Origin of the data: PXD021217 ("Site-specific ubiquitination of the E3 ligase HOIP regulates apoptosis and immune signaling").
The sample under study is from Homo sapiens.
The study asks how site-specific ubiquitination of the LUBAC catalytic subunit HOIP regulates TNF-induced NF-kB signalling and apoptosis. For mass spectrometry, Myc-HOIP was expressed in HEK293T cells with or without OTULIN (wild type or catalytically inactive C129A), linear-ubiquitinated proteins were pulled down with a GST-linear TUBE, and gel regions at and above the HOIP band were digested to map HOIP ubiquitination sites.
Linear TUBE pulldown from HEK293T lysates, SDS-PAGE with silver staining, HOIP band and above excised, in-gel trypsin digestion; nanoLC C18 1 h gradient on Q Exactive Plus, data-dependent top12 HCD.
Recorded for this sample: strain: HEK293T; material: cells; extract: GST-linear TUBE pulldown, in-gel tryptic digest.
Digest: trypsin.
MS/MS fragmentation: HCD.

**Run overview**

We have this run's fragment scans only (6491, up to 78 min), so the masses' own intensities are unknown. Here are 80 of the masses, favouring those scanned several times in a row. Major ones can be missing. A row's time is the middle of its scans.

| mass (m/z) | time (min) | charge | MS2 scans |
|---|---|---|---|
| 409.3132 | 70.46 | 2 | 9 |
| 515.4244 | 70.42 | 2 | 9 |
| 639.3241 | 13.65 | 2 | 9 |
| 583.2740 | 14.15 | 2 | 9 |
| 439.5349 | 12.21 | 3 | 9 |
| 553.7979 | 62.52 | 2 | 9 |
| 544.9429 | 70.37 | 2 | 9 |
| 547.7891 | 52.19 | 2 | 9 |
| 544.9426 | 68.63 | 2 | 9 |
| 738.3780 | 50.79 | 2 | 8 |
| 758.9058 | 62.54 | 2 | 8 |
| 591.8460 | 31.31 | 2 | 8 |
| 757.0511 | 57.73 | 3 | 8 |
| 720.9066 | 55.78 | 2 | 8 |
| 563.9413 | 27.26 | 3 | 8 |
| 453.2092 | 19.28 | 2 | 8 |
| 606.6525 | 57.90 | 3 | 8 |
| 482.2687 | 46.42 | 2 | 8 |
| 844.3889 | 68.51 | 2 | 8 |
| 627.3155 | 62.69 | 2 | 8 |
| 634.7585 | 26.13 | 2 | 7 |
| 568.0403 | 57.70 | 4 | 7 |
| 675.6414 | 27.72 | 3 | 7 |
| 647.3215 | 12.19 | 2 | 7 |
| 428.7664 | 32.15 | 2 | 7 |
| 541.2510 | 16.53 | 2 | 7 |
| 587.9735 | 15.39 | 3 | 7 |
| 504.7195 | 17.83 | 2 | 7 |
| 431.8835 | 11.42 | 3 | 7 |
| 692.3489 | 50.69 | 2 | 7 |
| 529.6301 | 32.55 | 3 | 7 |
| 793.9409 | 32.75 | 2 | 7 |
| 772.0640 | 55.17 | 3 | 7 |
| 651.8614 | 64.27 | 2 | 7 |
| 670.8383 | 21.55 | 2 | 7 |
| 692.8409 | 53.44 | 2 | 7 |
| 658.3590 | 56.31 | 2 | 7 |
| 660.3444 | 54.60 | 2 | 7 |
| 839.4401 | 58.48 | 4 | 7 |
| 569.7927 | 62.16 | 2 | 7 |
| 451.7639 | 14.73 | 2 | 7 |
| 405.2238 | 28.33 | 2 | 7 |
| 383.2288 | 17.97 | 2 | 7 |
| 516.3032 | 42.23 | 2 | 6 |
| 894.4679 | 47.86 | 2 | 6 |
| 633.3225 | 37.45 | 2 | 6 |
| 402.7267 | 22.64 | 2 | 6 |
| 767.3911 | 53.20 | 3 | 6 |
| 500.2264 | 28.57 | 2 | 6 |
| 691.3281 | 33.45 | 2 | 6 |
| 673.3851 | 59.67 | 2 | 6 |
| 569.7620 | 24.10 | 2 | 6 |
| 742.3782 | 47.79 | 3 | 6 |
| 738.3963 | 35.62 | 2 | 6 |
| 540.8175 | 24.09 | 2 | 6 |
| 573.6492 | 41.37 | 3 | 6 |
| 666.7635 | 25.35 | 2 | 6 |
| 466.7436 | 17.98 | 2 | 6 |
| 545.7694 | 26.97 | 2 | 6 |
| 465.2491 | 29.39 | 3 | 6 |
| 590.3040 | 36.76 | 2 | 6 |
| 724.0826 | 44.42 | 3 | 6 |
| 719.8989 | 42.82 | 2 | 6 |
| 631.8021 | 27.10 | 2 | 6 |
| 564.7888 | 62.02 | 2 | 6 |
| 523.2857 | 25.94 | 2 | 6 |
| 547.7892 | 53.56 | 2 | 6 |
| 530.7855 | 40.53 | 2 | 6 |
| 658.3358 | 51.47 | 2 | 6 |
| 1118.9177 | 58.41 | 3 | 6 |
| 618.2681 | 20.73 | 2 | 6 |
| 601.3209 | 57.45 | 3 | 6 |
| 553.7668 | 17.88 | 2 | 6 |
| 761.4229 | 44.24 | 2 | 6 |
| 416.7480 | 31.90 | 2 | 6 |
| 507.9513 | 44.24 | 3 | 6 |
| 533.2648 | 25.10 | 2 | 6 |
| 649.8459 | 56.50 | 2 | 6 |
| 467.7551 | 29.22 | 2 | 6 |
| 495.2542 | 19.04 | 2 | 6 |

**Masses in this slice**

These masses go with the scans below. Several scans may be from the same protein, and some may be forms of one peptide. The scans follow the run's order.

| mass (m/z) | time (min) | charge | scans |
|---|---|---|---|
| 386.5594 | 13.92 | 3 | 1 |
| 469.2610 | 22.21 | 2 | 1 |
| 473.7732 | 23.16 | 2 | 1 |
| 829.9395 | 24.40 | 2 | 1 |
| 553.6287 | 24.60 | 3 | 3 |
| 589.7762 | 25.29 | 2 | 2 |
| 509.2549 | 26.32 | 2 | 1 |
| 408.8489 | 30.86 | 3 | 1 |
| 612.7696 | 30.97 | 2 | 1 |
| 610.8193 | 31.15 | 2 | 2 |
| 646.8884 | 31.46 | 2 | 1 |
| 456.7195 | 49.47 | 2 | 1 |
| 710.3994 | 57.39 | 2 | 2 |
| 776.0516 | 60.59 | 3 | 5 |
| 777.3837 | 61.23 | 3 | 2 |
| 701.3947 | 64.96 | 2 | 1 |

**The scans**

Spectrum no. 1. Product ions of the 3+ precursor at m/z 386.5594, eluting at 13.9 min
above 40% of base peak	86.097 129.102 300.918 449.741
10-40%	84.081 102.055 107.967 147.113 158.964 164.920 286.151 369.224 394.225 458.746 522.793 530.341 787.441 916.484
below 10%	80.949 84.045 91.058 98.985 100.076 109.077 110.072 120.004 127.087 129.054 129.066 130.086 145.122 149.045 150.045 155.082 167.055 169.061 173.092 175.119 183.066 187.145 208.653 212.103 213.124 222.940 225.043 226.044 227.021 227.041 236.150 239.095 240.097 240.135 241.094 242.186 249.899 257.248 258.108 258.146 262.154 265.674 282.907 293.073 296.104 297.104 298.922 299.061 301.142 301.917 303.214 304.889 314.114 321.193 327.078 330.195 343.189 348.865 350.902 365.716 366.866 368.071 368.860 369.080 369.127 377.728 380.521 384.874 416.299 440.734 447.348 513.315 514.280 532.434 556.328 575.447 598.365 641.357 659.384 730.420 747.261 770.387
Ranking:
- IKEGAENLRK (firm, 99%)
Protein: Serine/threonine-protein kinase N2 (PKN2, Q16513)
What each peak is: 129.10: y(1)-H2O, 86.10: imm L/I, 449.74: y(8)-H2O++, 84.08: imm K-NH3, 522.79: y(9)++, 458.75: y(8)++, 787.44: y(7), 530.34: y(4), 394.23: y(7)++, 102.06: imm E, 916.48: y(8), 147.11: y(1), 514.28: y(9)-NH3++, 240.10: internal EGA-H2O, 659.38: y(5), 416.30: y(3), 130.09: y(1)-NH3, 348.87: y(9)+++, 84.05: imm E-H2O, 513.32: y(4)-NH3, 265.67: y(4)++, 303.21: y(2), 730.42: y(6), 365.72: y(6)++, 242.19: b(2), 258.11: internal EGA, 330.20: y(5)++, 208.65: y(3)++, 321.19: y(5)-H2O++

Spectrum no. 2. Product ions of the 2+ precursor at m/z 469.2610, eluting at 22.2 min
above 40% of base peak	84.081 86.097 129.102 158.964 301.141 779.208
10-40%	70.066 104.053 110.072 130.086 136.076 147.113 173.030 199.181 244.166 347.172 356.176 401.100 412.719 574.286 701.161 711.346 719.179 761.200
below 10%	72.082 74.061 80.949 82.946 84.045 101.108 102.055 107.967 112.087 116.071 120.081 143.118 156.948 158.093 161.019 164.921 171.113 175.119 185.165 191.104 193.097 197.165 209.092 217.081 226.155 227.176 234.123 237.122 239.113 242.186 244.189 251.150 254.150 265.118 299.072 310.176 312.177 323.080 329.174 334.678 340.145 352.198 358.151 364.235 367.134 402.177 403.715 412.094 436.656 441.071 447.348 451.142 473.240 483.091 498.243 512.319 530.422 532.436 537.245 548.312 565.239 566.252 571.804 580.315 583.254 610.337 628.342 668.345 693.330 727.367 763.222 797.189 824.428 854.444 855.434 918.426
Ranking:
- ILHTYYK (firm, 99%)
Protein: Eukaryotic translation initiation factor 3 subunit C (EIF3C, Q99613) (or a close relative)
What each peak is: 86.10: imm L/I, 129.10: y(1)-H2O, 84.08: imm K-NH3, 356.18: y(5)++, 199.18: a(2), 110.07: imm H, 147.11: y(1), 711.35: y(5), 130.09: y(1)-NH3, 136.08: imm Y, 574.29: y(4), 347.17: y(5)-H2O++, 412.72: y(6)++, 310.18: y(2), 473.24: y(3), 693.33: y(5)-H2O, 824.43: y(6), 364.24: b(3), 565.24: internal HTYY, 101.11: imm K, 227.18: b(2), 403.72: y(6)-H2O++, 402.18: internal HTY, 628.34: b(5), 74.06: imm T, 610.34: b(5)-H2O, 352.20: internal LHT

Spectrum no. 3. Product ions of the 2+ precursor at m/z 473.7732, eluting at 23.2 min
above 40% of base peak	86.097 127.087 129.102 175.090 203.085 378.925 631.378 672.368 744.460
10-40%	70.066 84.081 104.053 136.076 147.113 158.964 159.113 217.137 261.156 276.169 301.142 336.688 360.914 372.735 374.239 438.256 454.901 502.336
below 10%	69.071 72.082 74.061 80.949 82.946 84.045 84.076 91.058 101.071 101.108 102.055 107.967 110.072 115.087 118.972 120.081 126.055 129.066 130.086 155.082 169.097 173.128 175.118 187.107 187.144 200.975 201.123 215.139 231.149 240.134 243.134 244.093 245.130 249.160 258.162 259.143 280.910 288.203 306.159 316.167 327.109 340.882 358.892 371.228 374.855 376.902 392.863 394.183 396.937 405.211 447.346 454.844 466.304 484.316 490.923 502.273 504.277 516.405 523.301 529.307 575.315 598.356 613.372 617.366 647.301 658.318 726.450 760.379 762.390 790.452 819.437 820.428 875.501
Ranking:
- AMIEKLGGK (firm, 99%)
Protein: Poly [ADP-ribose] polymerase 1 (PARP1, P09874)
What each peak is: 129.10: y(1)-H2O, 175.09: a(2), 86.10: imm L/I, 744.46: y(7), 631.38: y(6), 203.09: b(2), 84.08: imm K-NH3, 104.05: imm M, 372.74: y(7)++, 502.34: y(5), 438.26: y(8)++, 374.24: y(4), 261.16: y(3), 147.11: y(1), 613.37: y(6)-H2O, 130.09: y(1)-NH3, 102.06: imm E, 484.32: internal IEKL, 726.45: y(7)-H2O, 101.11: imm K, 371.23: internal IEK, 187.11: y(2)-NH3, 875.50: y(8), 84.05: imm E-H2O, 316.17: b(3), 502.27: internal MIEK

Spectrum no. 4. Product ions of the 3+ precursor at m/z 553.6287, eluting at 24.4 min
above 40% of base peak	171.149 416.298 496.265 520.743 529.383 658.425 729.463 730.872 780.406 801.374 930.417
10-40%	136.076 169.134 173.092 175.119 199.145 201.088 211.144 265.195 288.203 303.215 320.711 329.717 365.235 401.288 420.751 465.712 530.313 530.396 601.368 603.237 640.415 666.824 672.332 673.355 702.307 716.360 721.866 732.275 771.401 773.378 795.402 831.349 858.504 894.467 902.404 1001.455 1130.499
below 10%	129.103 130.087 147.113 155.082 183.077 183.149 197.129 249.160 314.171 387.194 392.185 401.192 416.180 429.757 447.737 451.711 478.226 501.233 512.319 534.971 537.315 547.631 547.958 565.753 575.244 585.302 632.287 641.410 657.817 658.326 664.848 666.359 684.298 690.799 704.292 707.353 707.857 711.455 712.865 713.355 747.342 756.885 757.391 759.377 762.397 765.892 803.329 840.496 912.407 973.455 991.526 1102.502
Ranking:
- VVDRDSEEAEIIRK (firm, 99%)
Protein: Poly [ADP-ribose] polymerase 1 (PARP1, P09874)
What each peak is: 658.43: y(5), 171.15: a(2), 529.38: y(4), 730.87: y(12)++, 930.42: b(8), 801.37: b(7), 729.46: y(6), 780.41: y(13)++, 416.30: y(3), 1001.46: b(9), 365.24: y(6)++, 1130.50: b(10), 199.15: b(2), 320.71: y(5)-H2O++, 858.50: y(7), 721.87: y(12)-H2O++, 771.40: y(13)-H2O++, 465.71: b(8)++, 265.20: y(4)++, 673.36: y(11)++, 420.75: y(7)-H2O++, 672.33: b(6), 201.09: internal EA, 303.22: y(2), 173.09: internal EA-CO, 773.38: a(7), 329.72: y(5)++, 640.42: y(5)-H2O, 757.39: b(13)++ 13C, 401.19: b(7)++, 756.89: b(13)++, 585.30: b(5), 147.11: y(1), 429.76: y(7)++, 547.63: prec-H2O+++, 501.23: b(9)++, 840.50: y(7)-H2O, 547.96: prec-NH3+++, 129.10: y(1)-H2O, 130.09: y(1)-NH3, 392.19: b(7)-H2O++, 973.46: a(9), 512.32: internal EIIR, 1102.50: a(10), 664.85: y(11)-NH3++, 183.08: internal EA-H2O, 711.46: y(6)-H2O, 565.75: b(10)++, 912.41: b(8)-H2O, 314.17: b(3)

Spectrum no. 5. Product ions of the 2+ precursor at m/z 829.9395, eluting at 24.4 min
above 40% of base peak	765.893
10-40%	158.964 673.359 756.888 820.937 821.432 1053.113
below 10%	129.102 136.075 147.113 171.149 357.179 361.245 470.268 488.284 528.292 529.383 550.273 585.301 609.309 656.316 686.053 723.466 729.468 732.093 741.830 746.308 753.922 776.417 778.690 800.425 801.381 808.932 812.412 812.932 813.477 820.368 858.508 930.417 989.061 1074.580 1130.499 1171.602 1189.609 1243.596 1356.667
The same neutral mass as scan 4, in a different charge state and at about the same time. Shared peaks include scan 4's b(8), b(10), b(13)++, y(1), y(4), y(6), y(7) and y(11)++.
Ranking:
- VVDRDSEEAEIIRK (firm, 99%)
Protein: Poly [ADP-ribose] polymerase 1 (PARP1, P09874)
What each peak is: 821.43: prec-NH3++, 820.94: prec-H2O++, 673.36: y(11)++, 756.89: b(13)++, 1074.58: y(9), 585.30: b(5), 529.38: y(4), 1130.50: b(10), 930.42: b(8), 470.27: b(4), 729.47: y(6), 858.51: y(7), 801.38: b(7), 1189.61: y(10), 171.15: a(2), 1243.60: b(11), 1171.60: y(10)-H2O, 129.10: y(1)-H2O, 1356.67: b(12), 147.11: y(1)

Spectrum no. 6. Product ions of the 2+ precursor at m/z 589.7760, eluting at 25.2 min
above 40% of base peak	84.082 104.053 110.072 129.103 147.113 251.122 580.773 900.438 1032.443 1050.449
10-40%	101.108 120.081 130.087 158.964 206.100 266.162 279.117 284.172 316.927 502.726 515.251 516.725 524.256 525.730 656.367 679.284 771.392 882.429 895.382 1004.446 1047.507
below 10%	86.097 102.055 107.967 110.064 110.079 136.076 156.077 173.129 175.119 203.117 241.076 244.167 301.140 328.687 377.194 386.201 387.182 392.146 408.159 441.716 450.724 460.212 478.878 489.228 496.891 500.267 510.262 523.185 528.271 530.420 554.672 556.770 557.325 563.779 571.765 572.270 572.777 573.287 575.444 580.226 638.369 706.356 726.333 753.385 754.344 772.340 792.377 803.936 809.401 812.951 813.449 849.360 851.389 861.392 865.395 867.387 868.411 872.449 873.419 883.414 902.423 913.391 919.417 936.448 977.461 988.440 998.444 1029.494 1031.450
Ranking:
- MFEDRLCHK (good, 90%)
Protein: Glutathione S-transferase class-mu 26 kDa isozyme (P08515, Schistosoma japonicum)
What each peak is: 129.10: y(1)-H2O, 84.08: imm K-NH3, 251.12: a(2), 580.77: prec-H2O++, 104.05: imm M, 147.11: y(1), 110.07: imm H, 1032.44: b(8), 900.44: y(7), 895.38: b(7), 130.09: y(1)-NH3, 1047.51: y(8), 524.26: y(8)++, 1004.45: a(8), 279.12: b(2), 101.11: imm K, 284.17: y(2), 656.37: y(5), 771.39: y(6), 266.16: y(2)-H2O, 882.43: y(7)-H2O, 679.28: b(5), 516.73: b(8)++, 515.25: y(8)-H2O++, 120.08: imm F, 867.39: a(7), 792.38: b(6), 883.41: y(7)-NH3, 86.10: imm L/I, 1029.49: y(8)-H2O, 387.18: y(3), 241.08: internal CH, 753.39: y(6)-H2O, 523.19: b(4), 386.20: y(6)++, 377.19: y(6)-H2O++, 328.69: y(5)++, 408.16: b(3), 510.26: internal RLCH, 441.72: y(7)-H2O++, 102.06: imm E, 450.72: y(7)++, 392.15: internal FED, 500.27: y(4)

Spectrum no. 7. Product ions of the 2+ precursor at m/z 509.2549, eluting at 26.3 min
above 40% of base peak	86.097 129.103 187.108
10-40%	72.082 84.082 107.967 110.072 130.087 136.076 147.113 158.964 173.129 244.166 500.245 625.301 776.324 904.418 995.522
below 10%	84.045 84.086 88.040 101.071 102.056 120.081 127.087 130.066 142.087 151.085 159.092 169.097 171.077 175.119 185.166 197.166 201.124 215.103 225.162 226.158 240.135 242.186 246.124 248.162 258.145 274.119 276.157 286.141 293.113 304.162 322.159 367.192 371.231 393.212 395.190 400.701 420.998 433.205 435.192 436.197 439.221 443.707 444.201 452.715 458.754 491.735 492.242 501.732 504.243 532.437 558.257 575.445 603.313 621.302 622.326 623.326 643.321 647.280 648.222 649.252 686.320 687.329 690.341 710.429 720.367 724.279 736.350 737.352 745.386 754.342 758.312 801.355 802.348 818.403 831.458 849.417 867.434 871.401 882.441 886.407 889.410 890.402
Ranking:
- IKEWYEK with a sodium ion in place of a proton (+21.982 Da) (unlocalised) (good, 90%)
Protein: Keratin, type I cytoskeletal 10 (KRT10, P13645) (or a close relative), a common contaminant
What each peak is: 129.10: y(1)-H2O, 86.10: imm L/I, 776.32: y(5), 904.42: y(6), 84.08: imm K-NH3, 147.11: y(1), 136.08: imm Y, 500.25: prec-H2O++, 130.09: y(1)-NH3, 452.72: y(6)++, 758.31: y(5)-H2O, 242.19: b(2), 871.40: b(6), 647.28: y(4), 444.20: y(6)-NH3++, 371.23: b(3), 102.06: imm E, 84.05: imm E-H2O, 436.20: b(6)++, 443.71: y(6)-H2O++, 886.41: y(6)-H2O, 720.37: b(5), 225.16: b(2)-NH3, 159.09: imm W

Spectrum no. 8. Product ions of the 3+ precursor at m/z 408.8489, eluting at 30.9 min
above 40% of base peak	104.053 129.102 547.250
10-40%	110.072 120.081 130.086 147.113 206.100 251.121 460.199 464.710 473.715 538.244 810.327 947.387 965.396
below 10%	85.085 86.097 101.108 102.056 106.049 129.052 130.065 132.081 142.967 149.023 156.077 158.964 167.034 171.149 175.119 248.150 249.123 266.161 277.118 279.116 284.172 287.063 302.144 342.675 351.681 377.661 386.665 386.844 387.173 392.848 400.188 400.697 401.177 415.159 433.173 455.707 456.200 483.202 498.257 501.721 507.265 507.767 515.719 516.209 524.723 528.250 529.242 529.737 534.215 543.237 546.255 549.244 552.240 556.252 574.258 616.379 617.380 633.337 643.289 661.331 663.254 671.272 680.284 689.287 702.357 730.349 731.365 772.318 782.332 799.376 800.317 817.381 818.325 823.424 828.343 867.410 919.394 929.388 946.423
Against scan 6, the neutral mass is about 45.99 Da heavier. The peaks in common include that scan's b(2), y(1) and y(2). Shifted by that mass, divided by the ion's charge: that scan's y(3) to 433.17, y(4) to 546.26, y(5) to 702.36, y(5)++ to 351.68, y(6) to 817.38.
Ranking:
- MFEDRLC[+45.9877]HK (good, 90%)
Protein: Glutathione S-transferase class-mu 26 kDa isozyme (P08515, Schistosoma japonicum)
What each peak is: 104.05: imm M, 129.10: y(1)-H2O, 547.25: y(8)++, 110.07: imm H, 251.12: a(2), 538.24: y(8)-H2O++, 120.08: imm F, 147.11: y(1), 130.09: y(1)-NH3, 473.72: y(7)++, 464.71: y(7)-H2O++, 101.11: imm K, 249.12: internal FE-CO, 400.19: y(6)-H2O++, 284.17: y(2), 266.16: y(2)-H2O, 351.68: y(5)++, 817.38: y(6), 86.10: imm L/I, 277.12: internal FE, 287.06: internal C[+45.9877]H, 279.12: b(2), 929.39: y(7)-NH3, 102.06: imm E, 401.18: internal EDR, 946.42: y(7), 433.17: y(3), 702.36: y(5), 415.16: y(3)-H2O, 556.25: internal RLC[+45.9877]H, 799.38: y(6)-H2O, 546.26: y(4), 534.22: internal DRLC[+45.9877]

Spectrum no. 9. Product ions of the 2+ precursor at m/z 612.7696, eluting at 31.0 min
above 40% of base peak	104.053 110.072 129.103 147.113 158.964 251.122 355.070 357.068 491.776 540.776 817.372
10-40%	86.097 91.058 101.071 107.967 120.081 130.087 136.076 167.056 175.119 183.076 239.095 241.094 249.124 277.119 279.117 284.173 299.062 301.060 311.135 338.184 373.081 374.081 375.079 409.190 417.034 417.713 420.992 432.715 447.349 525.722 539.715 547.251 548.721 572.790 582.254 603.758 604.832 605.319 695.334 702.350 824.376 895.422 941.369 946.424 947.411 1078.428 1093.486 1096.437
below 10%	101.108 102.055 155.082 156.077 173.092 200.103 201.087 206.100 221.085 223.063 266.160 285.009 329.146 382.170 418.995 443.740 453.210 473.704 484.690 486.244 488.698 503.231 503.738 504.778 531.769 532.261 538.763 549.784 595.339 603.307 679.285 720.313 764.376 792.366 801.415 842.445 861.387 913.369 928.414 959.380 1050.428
Same neutral mass as scan 8, at another charge and at about the same time. The peaks in common include scan 8's b(2), y(1), y(2), y(5), y(6), y(7) and y(8)++.
Ranking:
- MFEDRLC[+45.9877]HK (good, 90%)
Protein: Glutathione S-transferase class-mu 26 kDa isozyme (P08515, Schistosoma japonicum)
What each peak is: 251.12: a(2), 104.05: imm M, 129.10: y(1)-H2O, 147.11: y(1), 110.07: imm H, 817.37: y(6), 603.76: prec-H2O++, 946.42: y(7), 130.09: y(1)-NH3, 1078.43: b(8), 941.37: b(7), 86.10: imm L/I, 409.19: y(6)++, 547.25: y(8)++, 279.12: b(2), 120.08: imm F, 284.17: y(2), 1093.49: y(8), 702.35: y(5), 539.72: b(8)++, 792.37: b(6), 1050.43: a(8), 101.11: imm K, 102.06: imm E, 913.37: a(7), 266.16: y(2)-H2O, 928.41: y(7)-H2O, 764.38: a(6), 679.29: b(5)

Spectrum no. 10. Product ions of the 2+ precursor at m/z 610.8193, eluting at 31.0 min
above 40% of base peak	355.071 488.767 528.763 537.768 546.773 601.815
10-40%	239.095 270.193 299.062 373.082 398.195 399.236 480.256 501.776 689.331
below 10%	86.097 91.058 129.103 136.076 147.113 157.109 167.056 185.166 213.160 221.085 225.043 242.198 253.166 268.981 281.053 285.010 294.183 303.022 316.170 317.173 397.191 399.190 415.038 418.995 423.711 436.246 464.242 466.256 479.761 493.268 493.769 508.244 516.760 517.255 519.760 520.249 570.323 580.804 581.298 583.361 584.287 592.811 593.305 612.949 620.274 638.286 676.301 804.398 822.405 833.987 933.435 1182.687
Ranking: no confident match

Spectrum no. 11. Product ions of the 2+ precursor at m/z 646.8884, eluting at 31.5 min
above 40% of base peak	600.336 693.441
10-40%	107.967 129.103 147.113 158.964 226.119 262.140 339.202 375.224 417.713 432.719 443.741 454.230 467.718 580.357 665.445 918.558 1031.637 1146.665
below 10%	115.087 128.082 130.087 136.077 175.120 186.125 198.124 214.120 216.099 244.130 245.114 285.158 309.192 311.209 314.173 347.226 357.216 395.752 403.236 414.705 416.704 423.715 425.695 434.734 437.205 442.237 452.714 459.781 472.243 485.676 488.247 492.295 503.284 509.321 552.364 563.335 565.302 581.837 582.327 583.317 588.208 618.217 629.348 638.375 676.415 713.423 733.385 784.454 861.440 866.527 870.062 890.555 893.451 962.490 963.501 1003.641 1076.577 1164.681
Ranking:
- KRIE[Dehydrated]AIPQIDK (good, 85%)
- none of these (speculative, 15%)
Protein: Glutathione S-transferase class-mu 26 kDa isozyme (P08515, Schistosoma japonicum)
What each peak is: 693.44: b(6), 600.34: y(5), 262.14: y(2), 918.56: b(8), 147.11: y(1), 665.45: a(6), 226.12: internal PQ, 580.36: b(5), 375.22: y(3), 1146.67: b(10), 129.10: y(1)-H2O, 339.20: internal IPQ, 454.23: internal PQID, 1031.64: b(9), 1003.64: a(9), 130.09: y(1)-NH3, 638.38: prec-NH3++, 582.33: y(5)-H2O, 784.45: y(7), 563.34: b(5)-NH3, 713.42: y(6), 244.13: y(2)-H2O, 1164.68: y(10), 198.12: internal PQ-CO, 890.56: a(8), 395.75: b(7)++, 509.32: b(4), 503.28: y(4), 347.23: b(6)++, 676.42: b(6)-NH3, 552.36: a(5), 459.78: b(8)++, 245.11: y(2)-NH3, 492.30: b(4)-NH3, 357.22: y(6)++

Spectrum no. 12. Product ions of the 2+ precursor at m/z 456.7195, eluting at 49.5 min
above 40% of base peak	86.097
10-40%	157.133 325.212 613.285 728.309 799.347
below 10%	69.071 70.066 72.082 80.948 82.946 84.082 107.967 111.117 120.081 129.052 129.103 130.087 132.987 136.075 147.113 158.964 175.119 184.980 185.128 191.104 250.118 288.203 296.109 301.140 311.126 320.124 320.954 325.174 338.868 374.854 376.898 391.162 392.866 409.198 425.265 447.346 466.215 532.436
Ranking:
- IADFGLC[+45.9877]K (good, 90%)
Protein: Serine/threonine-protein kinase N2 (PKN2, Q16513) (or a close relative)
What each peak is: 86.10: imm L/I, 157.13: a(2), 799.35: y(7), 728.31: y(6), 613.29: y(5), 296.11: y(2), 185.13: b(2), 391.16: internal ADFG, 466.22: y(4), 120.08: imm F, 320.12: internal DFG, 84.08: imm K-NH3, 147.11: y(1), 409.20: y(3), 130.09: y(1)-NH3, 129.10: y(1)-H2O

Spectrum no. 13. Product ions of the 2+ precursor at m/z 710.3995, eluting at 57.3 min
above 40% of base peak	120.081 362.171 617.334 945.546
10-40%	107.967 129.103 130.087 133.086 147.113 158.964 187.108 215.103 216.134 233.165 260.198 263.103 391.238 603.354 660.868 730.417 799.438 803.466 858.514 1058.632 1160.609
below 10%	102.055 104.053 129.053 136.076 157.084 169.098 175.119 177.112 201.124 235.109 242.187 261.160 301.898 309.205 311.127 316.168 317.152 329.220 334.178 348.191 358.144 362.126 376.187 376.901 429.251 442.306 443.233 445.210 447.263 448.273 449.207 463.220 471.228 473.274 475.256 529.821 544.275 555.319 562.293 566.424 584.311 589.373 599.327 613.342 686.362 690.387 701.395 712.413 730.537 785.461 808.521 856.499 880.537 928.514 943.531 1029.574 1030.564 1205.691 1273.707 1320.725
Ranking:
- VDFLSKLPEMLK (firm, 99%)
Protein: Glutathione S-transferase class-mu 26 kDa isozyme (P08515, Schistosoma japonicum)
What each peak is: 120.08: imm F, 945.55: y(8), 617.33: y(5), 362.17: b(3), 603.35: y(10)++, 730.42: y(6), 147.11: y(1), 215.10: b(2), 129.10: y(1)-H2O, 858.51: y(7), 130.09: y(1)-NH3, 660.87: y(11)++, 1058.63: y(9), 260.20: y(2), 233.17: internal FL-CO, 803.47: b(7), 391.24: y(3), 216.13: internal SK, 187.11: a(2), 263.10: internal DF, 1160.61: b(10), 1029.57: b(9), 529.82: y(9)++, 473.27: y(8)++, 475.26: b(4), 358.14: internal PEM, 261.16: internal FL, 471.23: internal LPEM, 104.05: imm M, 1205.69: y(10), 785.46: b(7)-H2O, 447.26: a(4), 235.11: internal DF-CO, 376.19: internal DFL, 712.41: y(6)-H2O, 562.29: b(5), 701.40: prec-H2O++, 334.18: a(3), 329.22: internal LSK, 599.33: y(5)-H2O, 1320.73: y(11), 242.19: y(2)-H2O, 690.39: b(6), 544.28: b(5)-H2O, 201.12: internal LS, 928.51: y(8)-NH3, 348.19: internal FLS, 102.06: imm E, 463.22: internal DFLS, 442.31: internal LSKL

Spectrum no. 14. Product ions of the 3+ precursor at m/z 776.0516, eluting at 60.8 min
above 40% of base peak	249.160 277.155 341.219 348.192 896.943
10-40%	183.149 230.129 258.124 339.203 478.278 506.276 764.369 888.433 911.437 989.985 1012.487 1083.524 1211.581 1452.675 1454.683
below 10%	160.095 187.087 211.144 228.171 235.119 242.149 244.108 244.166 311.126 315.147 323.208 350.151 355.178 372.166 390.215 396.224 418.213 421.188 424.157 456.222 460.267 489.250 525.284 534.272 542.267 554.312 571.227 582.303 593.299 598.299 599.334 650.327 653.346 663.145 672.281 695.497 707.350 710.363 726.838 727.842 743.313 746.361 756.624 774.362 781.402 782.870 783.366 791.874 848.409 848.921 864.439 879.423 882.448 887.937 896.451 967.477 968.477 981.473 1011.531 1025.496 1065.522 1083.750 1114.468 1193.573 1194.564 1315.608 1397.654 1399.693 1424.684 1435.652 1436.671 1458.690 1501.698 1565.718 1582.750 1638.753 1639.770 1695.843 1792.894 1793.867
Ranking:
- YIAWPLQGWQATFGGGDHPPK (firm, 99%)
Protein: Glutathione S-transferase class-mu 26 kDa isozyme (P08515, Schistosoma japonicum)
What each peak is: 249.16: a(2), 896.94: y(17)++, 277.16: b(2), 341.22: y(3), 348.19: b(3), 764.37: y(8), 1083.52: y(11), 1454.68: y(14), 1012.49: y(10), 478.28: y(4), 339.20: internal PLQ, 911.44: y(9), 258.12: internal AW, 1211.58: y(12), 230.13: internal AW-CO, 989.99: y(18)++, 183.15: internal PL-CO, 506.28: a(4), 888.43: y(17)-NH3++, 783.37: y(15)-NH3++, 710.36: internal PLQGWQ, 791.87: y(15)++, 244.17: y(2), 211.14: internal PL, 887.94: y(17)-H2O++, 582.30: internal PLQGW, 534.27: b(4), 1025.50: y(19)++, 707.35: y(7), 1194.56: y(12)-NH3, 460.27: y(4)-H2O, 396.22: internal PLQG, 1397.65: y(13), 848.41: y(16)++, 1582.75: y(15), 727.84: y(14)++, 1565.72: y(15)-NH3, 782.87: y(15)-H2O++, 372.17: internal QGW, 1792.89: y(17), 355.18: internal AWP, 981.47: y(18)-NH3++, 1193.57: y(12)-H2O, 650.33: y(6), 1436.67: y(14)-H2O, 456.22: y(9)++, 323.21: y(3)-H2O, 244.11: internal GW, 1065.52: y(11)-H2O, 242.15: internal LQ, 593.30: y(5), 746.36: y(8)-H2O, 525.28: internal WPLQ, 235.12: internal HP, 542.27: y(11)++, 315.15: internal WQ

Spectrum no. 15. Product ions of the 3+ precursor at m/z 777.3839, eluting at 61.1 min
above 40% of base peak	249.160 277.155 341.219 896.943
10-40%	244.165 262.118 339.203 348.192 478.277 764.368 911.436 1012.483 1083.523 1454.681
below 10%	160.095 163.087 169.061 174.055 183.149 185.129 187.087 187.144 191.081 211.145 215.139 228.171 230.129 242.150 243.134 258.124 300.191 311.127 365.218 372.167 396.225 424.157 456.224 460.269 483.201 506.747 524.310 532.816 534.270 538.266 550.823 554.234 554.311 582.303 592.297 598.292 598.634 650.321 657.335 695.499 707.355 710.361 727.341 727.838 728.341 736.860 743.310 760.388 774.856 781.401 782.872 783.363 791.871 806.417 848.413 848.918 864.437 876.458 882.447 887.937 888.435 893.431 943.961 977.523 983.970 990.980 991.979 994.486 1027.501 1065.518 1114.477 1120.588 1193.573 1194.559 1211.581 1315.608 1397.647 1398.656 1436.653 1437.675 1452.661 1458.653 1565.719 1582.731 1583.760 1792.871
Relative to scan 14, the neutral mass is about 4.00 Da heavier. Shared peaks include scan 14's y(13), y(14), y(14)++, y(15), y(15)++, y(16)++, y(17) and y(17)++. Shifted by that mass, divided by the ion's charge: scan 14's b(4) to 538.27, y(18)++ to 991.98, y(19)++ to 1027.50.
Ranking:
- YIAW[Trp->Kynurenin]PLQGWQATFGGGDHPPK (good, 90%)
Protein: Glutathione S-transferase class-mu 26 kDa isozyme (P08515, Schistosoma japonicum)
What each peak is: 249.16: a(2), 277.16: b(2), 341.22: y(3), 896.94: y(17)++, 764.37: y(8), 1454.68: y(14), 339.20: internal PLQ, 1012.48: y(10), 1083.52: y(11), 348.19: b(3), 262.12: internal AW[Trp->Kynurenin], 911.44: y(9), 478.28: y(4), 244.17: y(2), 1211.58: y(12), 183.15: internal PL-CO, 888.44: y(17)-NH3++, 1027.50: y(19)++, 783.36: y(15)-NH3++, 710.36: internal PLQGWQ, 211.15: internal PL, 991.98: y(18)++, 707.36: y(7), 791.87: y(15)++, 1194.56: y(12)-NH3, 460.27: y(4)-H2O, 887.94: y(17)-H2O++, 582.30: internal PLQGW, 1398.66: y(13) 13C, 1582.73: y(15), 1792.87: y(17), 1397.65: y(13), 728.34: y(14)++ 13C, 650.32: y(6), 538.27: b(4), 1193.57: y(12)-H2O, 727.84: y(14)++, 396.23: internal PLQG, 372.17: internal QGW, 185.13: internal IA, 242.15: internal LQ, 782.87: y(15)-H2O++, 1065.52: y(11)-H2O, 456.22: y(9)++, 1565.72: y(15)-NH3, 876.46: b(7), 506.75: y(10)++, 893.43: y(9)-H2O, 848.41: y(16)++

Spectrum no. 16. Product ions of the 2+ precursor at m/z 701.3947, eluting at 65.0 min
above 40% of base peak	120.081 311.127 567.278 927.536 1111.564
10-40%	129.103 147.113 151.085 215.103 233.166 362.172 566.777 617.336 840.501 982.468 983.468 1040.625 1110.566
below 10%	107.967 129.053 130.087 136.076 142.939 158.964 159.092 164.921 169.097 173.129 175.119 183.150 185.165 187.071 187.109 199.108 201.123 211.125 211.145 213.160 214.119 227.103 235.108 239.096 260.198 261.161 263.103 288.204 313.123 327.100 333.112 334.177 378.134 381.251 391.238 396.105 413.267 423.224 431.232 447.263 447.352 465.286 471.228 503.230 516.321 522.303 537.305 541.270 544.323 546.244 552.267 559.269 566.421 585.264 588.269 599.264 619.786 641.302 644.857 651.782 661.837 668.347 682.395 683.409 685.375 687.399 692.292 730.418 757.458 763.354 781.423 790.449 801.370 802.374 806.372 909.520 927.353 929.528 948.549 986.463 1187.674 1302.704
Ranking: unassigned

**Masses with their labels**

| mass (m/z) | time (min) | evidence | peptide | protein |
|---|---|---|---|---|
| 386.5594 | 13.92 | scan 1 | IKEGAENLRK | PKN2 |
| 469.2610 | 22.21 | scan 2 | ILHTYYK | EIF3C (or a close relative) |
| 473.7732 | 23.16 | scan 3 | AMIEKLGGK | PARP1 |
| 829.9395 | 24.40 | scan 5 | VVDRDSEEAEIIRK | PARP1 |
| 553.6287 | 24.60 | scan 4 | VVDRDSEEAEIIRK | PARP1 |
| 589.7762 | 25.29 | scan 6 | MFEDRLCHK | Glutathione S-transferase class-mu 26 kDa isozyme (P08515) |
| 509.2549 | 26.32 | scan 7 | IKEWYEK + a sodium ion in place of a proton (+21.982 Da) (site open) | KRT10 (or a close relative), a contaminant |
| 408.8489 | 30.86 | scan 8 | MFEDRLC[+45.9877]HK | Glutathione S-transferase class-mu 26 kDa isozyme (P08515) |
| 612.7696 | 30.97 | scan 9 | MFEDRLC[+45.9877]HK | Glutathione S-transferase class-mu 26 kDa isozyme (P08515) |
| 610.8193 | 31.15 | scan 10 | not assigned | - |
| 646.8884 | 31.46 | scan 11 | KRIE[Dehydrated]AIPQIDK | Glutathione S-transferase class-mu 26 kDa isozyme (P08515) |
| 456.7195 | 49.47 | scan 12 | IADFGLC[+45.9877]K | PKN2 (or a close relative) |
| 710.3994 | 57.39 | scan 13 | VDFLSKLPEMLK | Glutathione S-transferase class-mu 26 kDa isozyme (P08515) |
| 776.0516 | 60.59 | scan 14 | YIAWPLQGWQATFGGGDHPPK | Glutathione S-transferase class-mu 26 kDa isozyme (P08515) |
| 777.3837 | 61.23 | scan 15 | YIAW[Trp->Kynurenin]PLQGWQATFGGGDHPPK | Glutathione S-transferase class-mu 26 kDa isozyme (P08515) |
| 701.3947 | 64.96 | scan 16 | not assigned | - |

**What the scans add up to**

- Scans 1 and 12: 2 peptides of Serine/threonine-protein kinase N2 (PKN2, Q16513). These scans cover residues 62-71 and 798-805 of its 984 residues. 1 of the peptides could also come from a close relative.
- Scans 3, 4 and 5: 2 peptides of Poly [ADP-ribose] polymerase 1 (PARP1, P09874). These scans cover residues 410-418 and 803-816 of its 1014 residues.
- Scans 6, 8, 9, 11, 13, 14 and 15: 4 peptides of Glutathione S-transferase class-mu 26 kDa isozyme (P08515, Schistosoma japonicum). These scans cover residues 120-140, 181-191 and 198-218 of its 218 residues.